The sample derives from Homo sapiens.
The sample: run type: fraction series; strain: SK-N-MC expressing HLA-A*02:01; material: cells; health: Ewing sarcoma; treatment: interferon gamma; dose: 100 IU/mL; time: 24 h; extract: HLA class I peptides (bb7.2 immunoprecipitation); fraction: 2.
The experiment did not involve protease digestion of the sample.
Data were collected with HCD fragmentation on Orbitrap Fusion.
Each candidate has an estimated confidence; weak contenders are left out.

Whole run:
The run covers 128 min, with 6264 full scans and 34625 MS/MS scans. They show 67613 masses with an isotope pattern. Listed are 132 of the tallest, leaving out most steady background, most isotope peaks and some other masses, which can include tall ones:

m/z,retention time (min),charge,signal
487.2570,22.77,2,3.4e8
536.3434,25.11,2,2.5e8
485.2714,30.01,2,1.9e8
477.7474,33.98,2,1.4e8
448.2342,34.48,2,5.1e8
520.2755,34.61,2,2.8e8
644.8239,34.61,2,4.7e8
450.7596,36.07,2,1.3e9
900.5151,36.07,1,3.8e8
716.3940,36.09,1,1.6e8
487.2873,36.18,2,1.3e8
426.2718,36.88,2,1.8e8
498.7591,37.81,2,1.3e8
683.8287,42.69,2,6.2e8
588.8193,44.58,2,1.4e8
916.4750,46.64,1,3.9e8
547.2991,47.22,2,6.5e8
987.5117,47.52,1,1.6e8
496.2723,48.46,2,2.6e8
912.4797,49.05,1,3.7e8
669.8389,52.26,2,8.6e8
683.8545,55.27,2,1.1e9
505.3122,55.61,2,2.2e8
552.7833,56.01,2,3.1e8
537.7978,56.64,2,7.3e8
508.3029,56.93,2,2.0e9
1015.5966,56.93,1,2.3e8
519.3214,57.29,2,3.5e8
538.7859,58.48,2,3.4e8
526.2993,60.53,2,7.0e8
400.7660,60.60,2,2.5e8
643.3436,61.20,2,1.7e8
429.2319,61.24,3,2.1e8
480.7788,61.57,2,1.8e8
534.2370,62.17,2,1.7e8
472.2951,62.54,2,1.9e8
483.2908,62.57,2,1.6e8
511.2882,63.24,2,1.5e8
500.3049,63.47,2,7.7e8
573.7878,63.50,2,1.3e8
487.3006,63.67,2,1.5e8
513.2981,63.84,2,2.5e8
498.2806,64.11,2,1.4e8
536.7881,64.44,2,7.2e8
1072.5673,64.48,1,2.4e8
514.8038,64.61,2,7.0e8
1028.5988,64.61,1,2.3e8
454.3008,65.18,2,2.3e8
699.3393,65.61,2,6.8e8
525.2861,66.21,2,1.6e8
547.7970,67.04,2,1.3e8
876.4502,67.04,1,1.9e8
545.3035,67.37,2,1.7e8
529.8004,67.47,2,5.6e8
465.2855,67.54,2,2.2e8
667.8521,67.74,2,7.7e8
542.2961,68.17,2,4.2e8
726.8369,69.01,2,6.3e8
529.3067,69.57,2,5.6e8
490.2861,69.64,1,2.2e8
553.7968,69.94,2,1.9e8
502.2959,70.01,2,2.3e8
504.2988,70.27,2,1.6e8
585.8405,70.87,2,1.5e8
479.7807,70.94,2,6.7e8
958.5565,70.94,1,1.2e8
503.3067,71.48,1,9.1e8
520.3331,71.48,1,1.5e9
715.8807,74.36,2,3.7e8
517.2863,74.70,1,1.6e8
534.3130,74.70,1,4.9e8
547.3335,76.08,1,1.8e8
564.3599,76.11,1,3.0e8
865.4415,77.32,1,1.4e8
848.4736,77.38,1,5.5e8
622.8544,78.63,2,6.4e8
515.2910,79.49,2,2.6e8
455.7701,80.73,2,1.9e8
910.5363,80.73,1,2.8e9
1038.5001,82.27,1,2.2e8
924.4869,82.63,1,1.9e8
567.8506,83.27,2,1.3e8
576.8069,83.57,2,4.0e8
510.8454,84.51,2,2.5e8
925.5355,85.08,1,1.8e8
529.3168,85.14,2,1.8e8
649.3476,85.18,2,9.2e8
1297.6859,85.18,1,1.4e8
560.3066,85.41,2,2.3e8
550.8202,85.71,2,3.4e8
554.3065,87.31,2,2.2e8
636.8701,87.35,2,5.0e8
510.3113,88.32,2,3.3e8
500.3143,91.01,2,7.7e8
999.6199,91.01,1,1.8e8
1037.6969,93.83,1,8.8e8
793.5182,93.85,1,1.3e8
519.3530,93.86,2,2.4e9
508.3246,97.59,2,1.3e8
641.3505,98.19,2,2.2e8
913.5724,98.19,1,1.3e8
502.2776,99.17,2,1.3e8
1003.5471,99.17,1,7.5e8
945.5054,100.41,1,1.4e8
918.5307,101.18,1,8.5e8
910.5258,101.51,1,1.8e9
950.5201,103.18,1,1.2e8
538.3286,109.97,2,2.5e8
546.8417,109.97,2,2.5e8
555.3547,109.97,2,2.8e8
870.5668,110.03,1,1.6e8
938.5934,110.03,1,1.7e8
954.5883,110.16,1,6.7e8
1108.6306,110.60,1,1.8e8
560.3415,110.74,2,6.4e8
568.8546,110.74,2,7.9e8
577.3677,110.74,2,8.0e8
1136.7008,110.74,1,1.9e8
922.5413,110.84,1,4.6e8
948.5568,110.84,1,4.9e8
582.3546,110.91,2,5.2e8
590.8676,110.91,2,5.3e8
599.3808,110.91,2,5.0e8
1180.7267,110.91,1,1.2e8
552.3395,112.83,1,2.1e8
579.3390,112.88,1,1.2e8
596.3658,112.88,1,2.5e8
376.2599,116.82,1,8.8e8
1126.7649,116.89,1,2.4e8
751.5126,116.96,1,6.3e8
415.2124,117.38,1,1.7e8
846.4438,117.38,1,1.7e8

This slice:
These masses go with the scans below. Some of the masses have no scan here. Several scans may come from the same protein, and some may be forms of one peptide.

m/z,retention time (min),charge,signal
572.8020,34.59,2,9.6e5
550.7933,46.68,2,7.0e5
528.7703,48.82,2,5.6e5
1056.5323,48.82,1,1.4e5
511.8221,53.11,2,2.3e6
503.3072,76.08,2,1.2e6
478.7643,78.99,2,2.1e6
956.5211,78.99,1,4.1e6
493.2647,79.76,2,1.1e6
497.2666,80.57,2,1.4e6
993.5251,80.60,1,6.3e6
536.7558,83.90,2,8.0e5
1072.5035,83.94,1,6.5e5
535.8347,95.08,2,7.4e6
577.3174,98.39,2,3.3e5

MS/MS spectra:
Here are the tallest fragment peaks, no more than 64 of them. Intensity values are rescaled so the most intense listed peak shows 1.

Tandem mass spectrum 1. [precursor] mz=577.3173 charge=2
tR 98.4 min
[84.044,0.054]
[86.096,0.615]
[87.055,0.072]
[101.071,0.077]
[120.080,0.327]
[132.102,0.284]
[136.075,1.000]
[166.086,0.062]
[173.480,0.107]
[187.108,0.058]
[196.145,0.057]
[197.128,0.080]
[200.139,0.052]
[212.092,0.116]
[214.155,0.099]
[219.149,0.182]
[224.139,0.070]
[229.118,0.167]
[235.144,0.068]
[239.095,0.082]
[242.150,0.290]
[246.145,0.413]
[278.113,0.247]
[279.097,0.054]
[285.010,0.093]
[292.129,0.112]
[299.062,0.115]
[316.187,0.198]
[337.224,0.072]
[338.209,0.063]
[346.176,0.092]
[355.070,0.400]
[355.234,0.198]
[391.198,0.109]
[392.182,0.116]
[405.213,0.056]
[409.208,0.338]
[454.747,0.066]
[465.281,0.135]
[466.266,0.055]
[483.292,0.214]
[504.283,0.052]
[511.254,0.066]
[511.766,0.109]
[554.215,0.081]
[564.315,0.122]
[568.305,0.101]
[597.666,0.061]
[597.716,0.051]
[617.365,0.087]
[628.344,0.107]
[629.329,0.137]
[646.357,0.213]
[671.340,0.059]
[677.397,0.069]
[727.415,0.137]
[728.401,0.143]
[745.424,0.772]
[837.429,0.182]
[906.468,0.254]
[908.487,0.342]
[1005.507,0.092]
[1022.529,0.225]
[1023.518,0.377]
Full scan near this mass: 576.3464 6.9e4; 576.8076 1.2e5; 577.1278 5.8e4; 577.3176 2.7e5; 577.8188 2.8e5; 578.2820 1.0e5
Fragment matches: imm Q-NH3 84.044, imm L/I 86.096, imm N 87.055, a1 101.071, y1 132.102, imm Y 136.075, a2 214.155, b2-H2O 224.139, y2-NH3 229.118, b2 242.150, y2 246.145, internal-YN 278.113, internal-QY 292.129, b3-H2O 337.224, b3-NH3 338.209, b3 355.234, y3-H2O 391.198, y3-NH3 392.182, internal-LQY 405.213, y3 409.208, b4-H2O 465.281, b4-NH3 466.266, b4 483.292, internal-LQYV 504.283, p-H2O 2+ 568.305, b5-H2O 628.344, b5-NH3 629.329, b5 646.357, y5 671.340, b6-H2O 727.415, b6-NH3 728.401, b6 745.424, b7 908.487, b8-NH3 1005.507, b8 1022.529
Proposed peptide: QLLQYVYNL [99%]
From: DNA replication licensing factor MCM4 (MCM4, P33991)

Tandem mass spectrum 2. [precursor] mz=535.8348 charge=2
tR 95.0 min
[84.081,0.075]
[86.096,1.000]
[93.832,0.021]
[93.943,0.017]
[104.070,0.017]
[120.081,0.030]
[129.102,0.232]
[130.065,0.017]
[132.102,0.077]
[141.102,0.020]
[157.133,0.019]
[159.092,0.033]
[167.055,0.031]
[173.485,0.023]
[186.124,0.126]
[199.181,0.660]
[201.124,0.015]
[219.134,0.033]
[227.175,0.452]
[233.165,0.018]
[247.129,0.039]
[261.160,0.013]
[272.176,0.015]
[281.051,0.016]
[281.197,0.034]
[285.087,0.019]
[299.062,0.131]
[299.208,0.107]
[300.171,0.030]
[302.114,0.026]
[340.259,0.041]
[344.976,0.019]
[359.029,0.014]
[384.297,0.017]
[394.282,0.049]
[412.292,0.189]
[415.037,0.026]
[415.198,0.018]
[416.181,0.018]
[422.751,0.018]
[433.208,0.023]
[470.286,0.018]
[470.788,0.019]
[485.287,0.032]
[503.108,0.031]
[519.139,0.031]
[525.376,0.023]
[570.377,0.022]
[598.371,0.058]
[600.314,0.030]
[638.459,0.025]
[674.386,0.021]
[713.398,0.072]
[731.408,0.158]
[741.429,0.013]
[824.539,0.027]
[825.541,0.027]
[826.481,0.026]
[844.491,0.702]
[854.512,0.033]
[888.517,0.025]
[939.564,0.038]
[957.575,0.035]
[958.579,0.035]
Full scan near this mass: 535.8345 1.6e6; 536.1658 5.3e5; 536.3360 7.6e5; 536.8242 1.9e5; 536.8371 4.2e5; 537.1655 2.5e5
Fragment matches: imm K-NH3 84.081, imm L/I 86.096, y1 132.102, imm W 159.092, internal-GK 186.124, a2 199.181, b2 227.175, y2 247.129, internal-IW-CO 272.176, internal-LGK 299.208, internal-IW 300.171, internal-WD 302.114, b3 340.259, internal-ILGK 412.292, y3-H2O 415.198, y7 2+ 422.751, y3 433.208, b8 2+ 470.286, b8 2+ iso1 470.788, internal-GKIW 485.287, b5 525.376, b6 638.459, y5 674.386, y6-H2O 713.398, y6 731.408, b7 824.539, b7 iso1 825.541, y7-H2O 826.481, y7 844.491, b8 939.564, y8 957.575, y8 iso1 958.579
Proposed peptide: IILGKIWDL [65%] or LILGKIWDL [30%]
From: Epidermal growth factor receptor substrate 15-like 1 (EPS15L1, Q9UBC2) (or a close relative)

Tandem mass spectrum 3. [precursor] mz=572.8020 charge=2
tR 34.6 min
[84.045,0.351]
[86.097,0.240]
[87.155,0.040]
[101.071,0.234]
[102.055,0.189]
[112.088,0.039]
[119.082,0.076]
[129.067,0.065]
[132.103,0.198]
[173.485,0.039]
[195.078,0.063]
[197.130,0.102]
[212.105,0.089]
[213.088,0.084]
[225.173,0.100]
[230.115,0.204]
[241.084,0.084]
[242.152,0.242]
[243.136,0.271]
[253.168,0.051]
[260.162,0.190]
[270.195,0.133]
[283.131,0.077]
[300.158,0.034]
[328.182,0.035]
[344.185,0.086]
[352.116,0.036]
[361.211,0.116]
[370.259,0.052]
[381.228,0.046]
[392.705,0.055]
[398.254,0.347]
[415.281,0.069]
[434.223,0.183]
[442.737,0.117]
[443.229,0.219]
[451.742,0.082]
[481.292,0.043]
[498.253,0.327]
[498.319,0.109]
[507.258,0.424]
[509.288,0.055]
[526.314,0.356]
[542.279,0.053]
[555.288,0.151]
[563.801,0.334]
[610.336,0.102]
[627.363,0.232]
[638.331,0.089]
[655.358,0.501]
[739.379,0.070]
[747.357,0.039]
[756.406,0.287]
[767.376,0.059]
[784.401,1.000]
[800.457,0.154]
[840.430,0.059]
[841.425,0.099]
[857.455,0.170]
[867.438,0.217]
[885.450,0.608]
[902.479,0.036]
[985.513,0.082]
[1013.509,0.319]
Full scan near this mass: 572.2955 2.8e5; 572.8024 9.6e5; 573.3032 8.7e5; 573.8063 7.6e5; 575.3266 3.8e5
Fragment matches: imm E-H2O 84.045, imm L/I 86.097, imm Q 101.071, imm E 102.055, imm R-NH3 112.088, y1 132.103, internal-TQ-H2O 212.105, internal-TQ 230.115, y2-H2O 242.152, y2-NH3 243.136, b2-NH3 253.168, y2 260.162, b2 270.195, b5 2+ 328.182, y3-NH3 344.185, y3 361.211, a3 370.259, b3-NH3 381.228, b6 2+ 392.705, b3 398.254, b7-H2O 2+ 434.223, b7 2+ 443.229, b8-H2O 2+ 498.253, a4 498.319, b8 2+ 507.258, b4-NH3 509.288, b4 526.314, p-H2O 2+ 563.801, a5 627.363, b5-NH3 638.331, b5 655.358, y6 747.357, a6 756.406, b6-NH3 767.376, b6 784.401, a7 857.455, b7-H2O 867.438, b7 885.450, a8 985.513, b8 1013.509
Proposed peptide: RLQQEETQL [99%]
From: Epidermal growth factor receptor substrate 15-like 1 (EPS15L1, Q9UBC2)

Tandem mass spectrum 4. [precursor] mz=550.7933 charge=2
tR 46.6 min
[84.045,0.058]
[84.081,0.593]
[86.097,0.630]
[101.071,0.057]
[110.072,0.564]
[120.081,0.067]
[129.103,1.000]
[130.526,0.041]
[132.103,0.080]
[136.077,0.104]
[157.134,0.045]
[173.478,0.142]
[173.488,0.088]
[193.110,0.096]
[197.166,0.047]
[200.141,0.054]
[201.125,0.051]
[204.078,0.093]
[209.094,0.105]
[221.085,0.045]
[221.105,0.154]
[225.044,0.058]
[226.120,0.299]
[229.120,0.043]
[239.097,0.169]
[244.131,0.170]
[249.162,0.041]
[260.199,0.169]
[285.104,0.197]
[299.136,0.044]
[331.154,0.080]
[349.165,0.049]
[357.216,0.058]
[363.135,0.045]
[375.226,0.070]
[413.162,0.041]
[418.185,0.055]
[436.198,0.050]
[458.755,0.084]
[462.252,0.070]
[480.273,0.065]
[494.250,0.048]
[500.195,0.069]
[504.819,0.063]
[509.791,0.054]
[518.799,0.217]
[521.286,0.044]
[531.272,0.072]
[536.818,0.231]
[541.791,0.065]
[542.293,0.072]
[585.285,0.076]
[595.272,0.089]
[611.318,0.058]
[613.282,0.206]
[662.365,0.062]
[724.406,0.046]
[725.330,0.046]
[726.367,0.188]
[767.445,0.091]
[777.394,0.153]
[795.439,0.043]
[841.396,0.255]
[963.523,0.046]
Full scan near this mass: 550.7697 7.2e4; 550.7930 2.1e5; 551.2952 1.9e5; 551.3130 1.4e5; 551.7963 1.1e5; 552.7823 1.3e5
Fragment matches: imm Q-NH3 84.045, imm K-NH3 84.081, imm L/I 86.097, imm Q 101.071, imm H 110.072, y1 132.103, b2-CH4SO 221.105, y2 260.199, b2 285.104, b3-CH4SO 349.165, y3-H2O 357.216, internal-M[Oxidation]QS 363.135, y3 375.226, b3 413.162, b4-CH4SO 436.198, b4 500.195, p-CH4SO 2+ 518.799, p-H2O 2+ 541.791, p-H2O 2+ iso1 542.293, a5 585.285, b5-H2O 595.272, b5 613.282, b6-CH4SO 662.365, b6 726.367, b7-CH4SO 777.394, b7 841.396, y8 963.523
Proposed peptide: HM[Oxidation]QSIIDKL [99%]
From: Roquin-1 (RC3H1, Q5TC82) (or a close relative)

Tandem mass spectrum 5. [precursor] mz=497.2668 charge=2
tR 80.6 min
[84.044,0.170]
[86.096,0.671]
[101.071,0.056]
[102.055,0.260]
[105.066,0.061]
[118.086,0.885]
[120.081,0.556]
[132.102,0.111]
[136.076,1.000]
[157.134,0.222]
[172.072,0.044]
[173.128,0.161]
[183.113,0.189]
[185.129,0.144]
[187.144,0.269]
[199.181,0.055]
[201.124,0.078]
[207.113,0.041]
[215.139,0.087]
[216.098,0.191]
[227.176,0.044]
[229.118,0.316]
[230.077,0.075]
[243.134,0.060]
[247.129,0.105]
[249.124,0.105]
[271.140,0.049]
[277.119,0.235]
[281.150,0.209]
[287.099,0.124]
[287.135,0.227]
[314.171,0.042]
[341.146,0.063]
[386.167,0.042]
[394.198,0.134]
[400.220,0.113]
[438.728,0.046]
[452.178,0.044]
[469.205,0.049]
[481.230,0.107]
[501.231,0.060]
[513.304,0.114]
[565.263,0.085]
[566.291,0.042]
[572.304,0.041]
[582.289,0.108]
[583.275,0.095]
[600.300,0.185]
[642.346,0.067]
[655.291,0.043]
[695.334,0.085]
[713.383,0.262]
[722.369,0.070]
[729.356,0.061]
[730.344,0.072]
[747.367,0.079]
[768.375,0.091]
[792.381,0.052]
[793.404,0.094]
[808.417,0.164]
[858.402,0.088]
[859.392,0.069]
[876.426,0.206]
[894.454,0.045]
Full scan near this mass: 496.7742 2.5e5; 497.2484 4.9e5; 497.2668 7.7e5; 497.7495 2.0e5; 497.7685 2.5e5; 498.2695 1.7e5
Fragment matches: imm E-H2O 84.044, imm L/I 86.096, imm Q 101.071, imm E 102.055, y1 118.086, imm Y 136.076, b2 216.098, y2 281.150, b3 287.135, internal-IEA 314.171, b4 400.220, y4 481.230, b5 513.304, b6 642.346, b7 713.383
Proposed peptide: SQALIEAYV [99%]
From: DNA replication licensing factor MCM4 (MCM4, P33991)
Another precursor seems to contribute: TIDNGVFEV (2+, m/z 497.25): b2 215.139, y2 247.129, y3 394.198, b5 501.231, b6 600.300, b7 747.367

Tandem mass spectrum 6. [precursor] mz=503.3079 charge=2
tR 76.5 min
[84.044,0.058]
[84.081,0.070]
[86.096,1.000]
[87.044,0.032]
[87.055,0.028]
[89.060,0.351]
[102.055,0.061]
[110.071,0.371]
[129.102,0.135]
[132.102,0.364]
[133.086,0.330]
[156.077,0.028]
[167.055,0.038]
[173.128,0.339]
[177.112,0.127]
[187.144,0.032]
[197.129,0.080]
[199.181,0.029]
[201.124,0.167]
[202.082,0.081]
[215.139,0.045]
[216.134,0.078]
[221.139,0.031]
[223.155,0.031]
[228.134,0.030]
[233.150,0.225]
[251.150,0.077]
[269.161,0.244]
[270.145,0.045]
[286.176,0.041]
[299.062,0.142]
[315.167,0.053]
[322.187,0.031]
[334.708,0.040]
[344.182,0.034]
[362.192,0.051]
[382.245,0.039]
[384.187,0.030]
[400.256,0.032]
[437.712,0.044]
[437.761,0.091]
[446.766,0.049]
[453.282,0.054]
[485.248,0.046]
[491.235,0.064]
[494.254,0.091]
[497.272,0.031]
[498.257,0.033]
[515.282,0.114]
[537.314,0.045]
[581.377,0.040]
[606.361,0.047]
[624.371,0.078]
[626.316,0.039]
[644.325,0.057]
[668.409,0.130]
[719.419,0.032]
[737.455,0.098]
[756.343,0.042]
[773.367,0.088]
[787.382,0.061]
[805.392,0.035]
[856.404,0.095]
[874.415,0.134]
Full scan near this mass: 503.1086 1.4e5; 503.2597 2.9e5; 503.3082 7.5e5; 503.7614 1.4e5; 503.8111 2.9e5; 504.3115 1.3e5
Fragment matches: a1 84.044, imm K-NH3 84.081, imm L/I 86.096, imm H 110.071, y1 132.102, a2 197.129, internal-SK 216.134, y2-H2O 251.150, y2 269.161, internal-AIH 322.187, y6 2+ 334.708, y3 382.245, internal-ISKA 400.256, b8 2+ 437.761, y4 453.282, y5 581.377, b6-H2O 606.361, b6 624.371, y6 668.409, b7 737.455
Proposed peptide: [Gln->pyro-Glu]-QLISKAIHL [99%]
From: Ubiquitin carboxyl-terminal hydrolase 47 (USP47, Q96K76)
Another precursor seems to contribute: SLSNLEETL (2+, m/z 503.26): b2 201.124, y2 233.150, y3 362.192, y4 491.235, b5 515.282, b6 644.325, b7 773.367, y7 805.392, b8 874.415

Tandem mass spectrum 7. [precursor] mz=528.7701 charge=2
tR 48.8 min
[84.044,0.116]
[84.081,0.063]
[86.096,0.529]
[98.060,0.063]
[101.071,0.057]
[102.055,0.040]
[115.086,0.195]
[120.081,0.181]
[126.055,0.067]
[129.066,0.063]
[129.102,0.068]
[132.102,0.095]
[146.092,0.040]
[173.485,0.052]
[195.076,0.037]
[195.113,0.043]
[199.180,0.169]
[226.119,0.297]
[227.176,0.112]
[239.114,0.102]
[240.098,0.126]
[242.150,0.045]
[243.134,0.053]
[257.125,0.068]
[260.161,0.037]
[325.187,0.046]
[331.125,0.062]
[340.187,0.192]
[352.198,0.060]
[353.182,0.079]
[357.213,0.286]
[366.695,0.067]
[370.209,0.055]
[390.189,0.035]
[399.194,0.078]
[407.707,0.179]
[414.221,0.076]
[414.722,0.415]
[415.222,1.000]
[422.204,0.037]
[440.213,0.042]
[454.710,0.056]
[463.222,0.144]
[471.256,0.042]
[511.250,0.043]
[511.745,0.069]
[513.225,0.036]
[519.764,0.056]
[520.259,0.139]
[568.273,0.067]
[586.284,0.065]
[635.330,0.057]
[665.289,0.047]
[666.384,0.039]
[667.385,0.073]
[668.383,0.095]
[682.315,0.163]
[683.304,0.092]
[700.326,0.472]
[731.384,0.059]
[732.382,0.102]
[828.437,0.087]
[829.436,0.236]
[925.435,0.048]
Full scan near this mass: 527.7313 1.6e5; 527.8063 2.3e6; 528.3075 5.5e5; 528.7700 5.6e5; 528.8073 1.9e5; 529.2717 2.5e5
Fragment matches: imm E-H2O 84.044, imm L/I 86.096, a1 101.071, imm E 102.055, y1 132.102, b2-H2O 239.114, b2-NH3 240.098, y2-H2O 242.150, y2-NH3 243.134, b2 257.125, y2 260.161, internal-SEN 331.125, y3-NH3 340.187, b3-H2O 352.198, b3-NH3 353.182, y3 357.213, b3 370.209, b4-NH3 440.213, y4 471.256, p-H2O 2+ 519.764, p-NH3 2+ 520.259, b5-H2O 568.273, b5 586.284, b6-H2O 682.315, b6-NH3 683.304, b6 700.326, b8 925.435
Proposed peptide: QQISENPQL [99%]
From: Ubiquilin-4 (UBQLN4, Q9NRR5)

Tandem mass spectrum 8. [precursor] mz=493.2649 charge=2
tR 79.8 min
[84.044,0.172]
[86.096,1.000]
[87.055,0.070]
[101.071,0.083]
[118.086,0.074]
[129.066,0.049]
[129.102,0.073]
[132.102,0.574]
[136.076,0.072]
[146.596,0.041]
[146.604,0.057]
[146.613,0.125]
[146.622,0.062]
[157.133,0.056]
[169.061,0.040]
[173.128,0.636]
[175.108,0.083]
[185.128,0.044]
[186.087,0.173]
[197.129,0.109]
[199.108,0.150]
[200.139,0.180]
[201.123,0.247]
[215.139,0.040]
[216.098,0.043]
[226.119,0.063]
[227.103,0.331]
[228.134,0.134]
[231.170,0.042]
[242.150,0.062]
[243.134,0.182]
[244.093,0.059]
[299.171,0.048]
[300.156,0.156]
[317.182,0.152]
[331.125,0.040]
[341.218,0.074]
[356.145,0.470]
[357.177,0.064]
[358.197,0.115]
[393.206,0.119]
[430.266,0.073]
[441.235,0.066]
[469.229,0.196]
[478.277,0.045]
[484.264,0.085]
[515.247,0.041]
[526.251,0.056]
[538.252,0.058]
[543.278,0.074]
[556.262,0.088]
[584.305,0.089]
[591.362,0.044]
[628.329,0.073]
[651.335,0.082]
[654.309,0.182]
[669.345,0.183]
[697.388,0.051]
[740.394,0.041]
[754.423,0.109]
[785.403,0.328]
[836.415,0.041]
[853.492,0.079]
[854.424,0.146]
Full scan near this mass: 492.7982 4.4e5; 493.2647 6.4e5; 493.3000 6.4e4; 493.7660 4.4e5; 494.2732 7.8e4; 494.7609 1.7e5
Fragment matches: imm E-H2O 84.044, imm L/I 86.096, imm Q 101.071, y1 132.102, a2 173.128, internal-GQ 186.087, internal-PE-CO 199.108, b2 201.123, internal-PE 227.103, y2-H2O 242.150, y2-NH3 243.134, y3-H2O 299.171, y3-NH3 300.156, y3 317.182, internal-PEE 356.145, y4 430.266, internal-LPEE 469.229, p-H2O 2+ 484.264, internal-PEEIG 526.251, b5-H2O 538.252, b5 556.262, b6-H2O 651.335, internal-PEEIGQ 654.309, b6 669.345, y7 785.403, b8-H2O 836.415, b8 854.424
Proposed peptide: SLPEEIGQL [99%]
From: Leucine-rich repeat and calponin homology domain-containing protein 1 (LRCH1, Q9Y2L9)

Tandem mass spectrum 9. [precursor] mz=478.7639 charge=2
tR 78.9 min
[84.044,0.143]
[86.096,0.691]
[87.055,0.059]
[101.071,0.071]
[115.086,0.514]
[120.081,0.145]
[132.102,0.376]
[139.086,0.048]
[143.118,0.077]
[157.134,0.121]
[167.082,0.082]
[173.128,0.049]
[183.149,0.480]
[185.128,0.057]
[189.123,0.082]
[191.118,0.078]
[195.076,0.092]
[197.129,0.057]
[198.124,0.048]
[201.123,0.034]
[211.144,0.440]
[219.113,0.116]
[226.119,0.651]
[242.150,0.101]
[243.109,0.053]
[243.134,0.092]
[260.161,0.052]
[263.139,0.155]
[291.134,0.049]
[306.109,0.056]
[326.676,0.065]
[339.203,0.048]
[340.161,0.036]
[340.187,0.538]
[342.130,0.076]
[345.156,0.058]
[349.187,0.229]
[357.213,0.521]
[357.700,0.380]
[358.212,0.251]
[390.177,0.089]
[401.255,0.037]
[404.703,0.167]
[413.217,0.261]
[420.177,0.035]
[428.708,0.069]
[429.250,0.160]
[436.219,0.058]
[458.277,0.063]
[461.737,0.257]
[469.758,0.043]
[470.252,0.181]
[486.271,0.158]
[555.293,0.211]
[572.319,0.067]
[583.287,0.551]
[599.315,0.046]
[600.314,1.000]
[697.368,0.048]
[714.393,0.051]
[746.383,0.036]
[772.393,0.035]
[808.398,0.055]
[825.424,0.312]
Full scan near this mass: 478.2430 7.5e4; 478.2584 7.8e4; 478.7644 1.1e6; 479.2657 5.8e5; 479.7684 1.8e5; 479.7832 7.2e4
Fragment matches: imm Q-NH3 84.044, imm L/I 86.096, imm N 87.055, imm Q 101.071, imm F 120.081, y1 132.102, a2 183.149, internal-FA-CO 191.118, internal-PQ-CO 198.124, b2 211.144, internal-FA 219.113, internal-PQ 226.119, y2-H2O 242.150, internal-AGN 243.109, y2-NH3 243.134, y2 260.161, y3-H2O 339.203, internal-NPQ 340.161, y3-NH3 340.187, y3 357.213, b3 358.212, internal-FAGN 390.177, a4 401.255, b4 429.250, a5 458.277, p-H2O 2+ 469.758, p-NH3 2+ 470.252, b5 486.271, a6 572.319, b6-NH3 583.287, y6 599.315, b6 600.314, b7 697.368, y7 746.383, b8-NH3 808.398, b8 825.424
Proposed peptide: PLFAGNPQL [99%]
From: Ubiquilin-4 (UBQLN4, Q9NRR5) (or a close relative)

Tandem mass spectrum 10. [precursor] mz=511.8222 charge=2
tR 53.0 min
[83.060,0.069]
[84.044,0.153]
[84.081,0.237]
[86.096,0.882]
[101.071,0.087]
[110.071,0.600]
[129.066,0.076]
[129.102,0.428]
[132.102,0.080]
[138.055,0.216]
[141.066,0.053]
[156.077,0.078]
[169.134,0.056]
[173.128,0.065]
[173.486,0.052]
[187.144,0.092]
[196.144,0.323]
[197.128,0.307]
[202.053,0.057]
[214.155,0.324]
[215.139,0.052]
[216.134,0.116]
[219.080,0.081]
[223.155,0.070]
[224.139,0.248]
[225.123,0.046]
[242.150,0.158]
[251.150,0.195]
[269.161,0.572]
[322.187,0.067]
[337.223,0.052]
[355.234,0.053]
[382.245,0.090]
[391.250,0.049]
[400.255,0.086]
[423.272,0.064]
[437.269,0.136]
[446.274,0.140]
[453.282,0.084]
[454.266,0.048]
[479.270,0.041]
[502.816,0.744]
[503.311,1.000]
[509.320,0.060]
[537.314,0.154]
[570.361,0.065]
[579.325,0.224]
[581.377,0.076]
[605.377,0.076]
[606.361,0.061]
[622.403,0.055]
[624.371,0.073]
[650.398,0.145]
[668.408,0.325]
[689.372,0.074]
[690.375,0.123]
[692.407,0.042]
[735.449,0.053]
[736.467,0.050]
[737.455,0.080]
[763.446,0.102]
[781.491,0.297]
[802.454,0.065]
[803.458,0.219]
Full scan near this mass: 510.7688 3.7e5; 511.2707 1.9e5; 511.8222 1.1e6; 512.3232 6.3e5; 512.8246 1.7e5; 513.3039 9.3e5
Compared with scan 6, the neutral mass is about 17.03 Da heavier. Shared peaks include that scan's y1, y2, y3, y4, y5 and y6. Moved by the same mass, divided by the ion's charge: scan 6's b8 2+ to 446.274.
Fragment matches: imm Q-NH3 84.044, imm K-NH3 84.081, imm L/I 86.096, a1 101.071, imm H 110.071, y1 132.102, a2 214.155, internal-SK 216.134, b2-H2O 224.139, b2-NH3 225.123, b2 242.150, y2-H2O 251.150, y2 269.161, internal-AIH 322.187, b3-H2O 337.223, b3 355.234, y3 382.245, y7 2+ 391.250, internal-ISKA 400.255, b8-H2O 2+ 437.269, b8 2+ 446.274, y4 453.282, p-H2O 2+ 502.816, p-NH3 2+ 503.311, b5 570.361, y5 581.377, b6-NH3 624.371, y6-H2O 650.398, y6 668.408, b7-H2O 736.467, b7-NH3 737.455, y7 781.491
Proposed peptide: QLISKAIHL [99%]
From: Ubiquitin carboxyl-terminal hydrolase 47 (USP47, Q96K76)

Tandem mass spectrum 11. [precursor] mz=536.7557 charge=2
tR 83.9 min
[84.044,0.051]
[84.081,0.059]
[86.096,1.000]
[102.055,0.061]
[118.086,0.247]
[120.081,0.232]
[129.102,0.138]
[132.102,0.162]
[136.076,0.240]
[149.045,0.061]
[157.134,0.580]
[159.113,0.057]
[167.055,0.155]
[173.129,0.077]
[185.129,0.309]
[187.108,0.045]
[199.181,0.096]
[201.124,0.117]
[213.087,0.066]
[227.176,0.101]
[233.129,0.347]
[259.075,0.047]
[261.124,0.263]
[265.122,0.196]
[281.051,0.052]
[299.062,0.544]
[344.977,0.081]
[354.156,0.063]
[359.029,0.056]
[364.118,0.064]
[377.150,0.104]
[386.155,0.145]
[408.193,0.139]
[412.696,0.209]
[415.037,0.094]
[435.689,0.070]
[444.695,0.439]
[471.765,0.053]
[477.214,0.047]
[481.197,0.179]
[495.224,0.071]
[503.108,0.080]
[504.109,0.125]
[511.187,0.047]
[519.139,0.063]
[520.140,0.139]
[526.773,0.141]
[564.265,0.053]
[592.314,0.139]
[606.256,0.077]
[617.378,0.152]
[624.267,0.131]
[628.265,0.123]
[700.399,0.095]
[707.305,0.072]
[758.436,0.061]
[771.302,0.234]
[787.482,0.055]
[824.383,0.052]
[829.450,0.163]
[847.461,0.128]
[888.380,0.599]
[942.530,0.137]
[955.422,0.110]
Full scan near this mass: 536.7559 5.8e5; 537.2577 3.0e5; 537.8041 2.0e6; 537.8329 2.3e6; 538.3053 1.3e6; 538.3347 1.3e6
Fragment matches: imm E-H2O 84.044, imm L/I 86.096, imm E 102.055, y1 118.086, imm F 120.081, imm Y 136.076, a2 157.134, b2 185.129, y2-CH4SO 201.124, y2 265.122, internal-SEM[Oxidation] 364.118, internal-PYF 408.193, y4 481.197, internal-PYFS 495.224, internal-FSEM[Oxidation] 511.187, y5-CH4SO 564.265, b5 592.314, internal-PYFSE 624.267, y5 628.265, internal-PYFSEM[Oxidation] 771.302, y7-CH4SO 824.383, y7 888.380, b8 955.422
Proposed peptide: ALPYFSEM[Oxidation]V [99%]
From: Integrator complex subunit 11 (INTS11, Q5TA45)

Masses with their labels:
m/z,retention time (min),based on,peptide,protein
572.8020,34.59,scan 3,RLQQEETQL,EPS15L1
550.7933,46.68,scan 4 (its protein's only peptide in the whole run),HM[Oxidation]QSIIDKL,RC3H1 (or a close relative) (rests on one peptide)
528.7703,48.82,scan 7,QQISENPQL,UBQLN4
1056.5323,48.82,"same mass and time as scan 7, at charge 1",QQISENPQL,UBQLN4
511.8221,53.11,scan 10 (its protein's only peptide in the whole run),QLISKAIHL,USP47 (rests on one peptide)
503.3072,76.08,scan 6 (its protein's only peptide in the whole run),[Gln->pyro-Glu]-QLISKAIHL,USP47 (rests on one peptide)
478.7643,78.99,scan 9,PLFAGNPQL,UBQLN4 (or a close relative)
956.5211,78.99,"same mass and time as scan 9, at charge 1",PLFAGNPQL,UBQLN4 (or a close relative)
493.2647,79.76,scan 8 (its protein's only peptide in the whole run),SLPEEIGQL,LRCH1 (rests on one peptide)
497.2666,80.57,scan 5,SQALIEAYV,MCM4
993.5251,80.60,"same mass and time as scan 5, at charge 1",SQALIEAYV,MCM4
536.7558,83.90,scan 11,ALPYFSEM[Oxidation]V,INTS11
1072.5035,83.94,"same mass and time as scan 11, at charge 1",ALPYFSEM[Oxidation]V,INTS11
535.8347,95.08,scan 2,IILGKIWDL (I or L uncertain),EPS15L1 (or a close relative)
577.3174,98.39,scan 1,QLLQYVYNL,MCM4

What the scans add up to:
- Scans 1 and 5: 2 peptides of DNA replication licensing factor MCM4 (MCM4, P33991). These scans cover residues 518-526 and 707-715 of its 863 residues.
- Scans 2 and 3: 2 peptides of Epidermal growth factor receptor substrate 15-like 1 (EPS15L1, Q9UBC2). These scans cover residues 51-59 and 507-515 of its 864 residues. 1 of the peptides could also come from a close relative.
- Scans 7 and 9: 2 peptides of Ubiquilin-4 (UBQLN4, Q9NRR5). These scans cover residues 388-396 and 428-436 of its 601 residues. 1 of the peptides could also come from a close relative.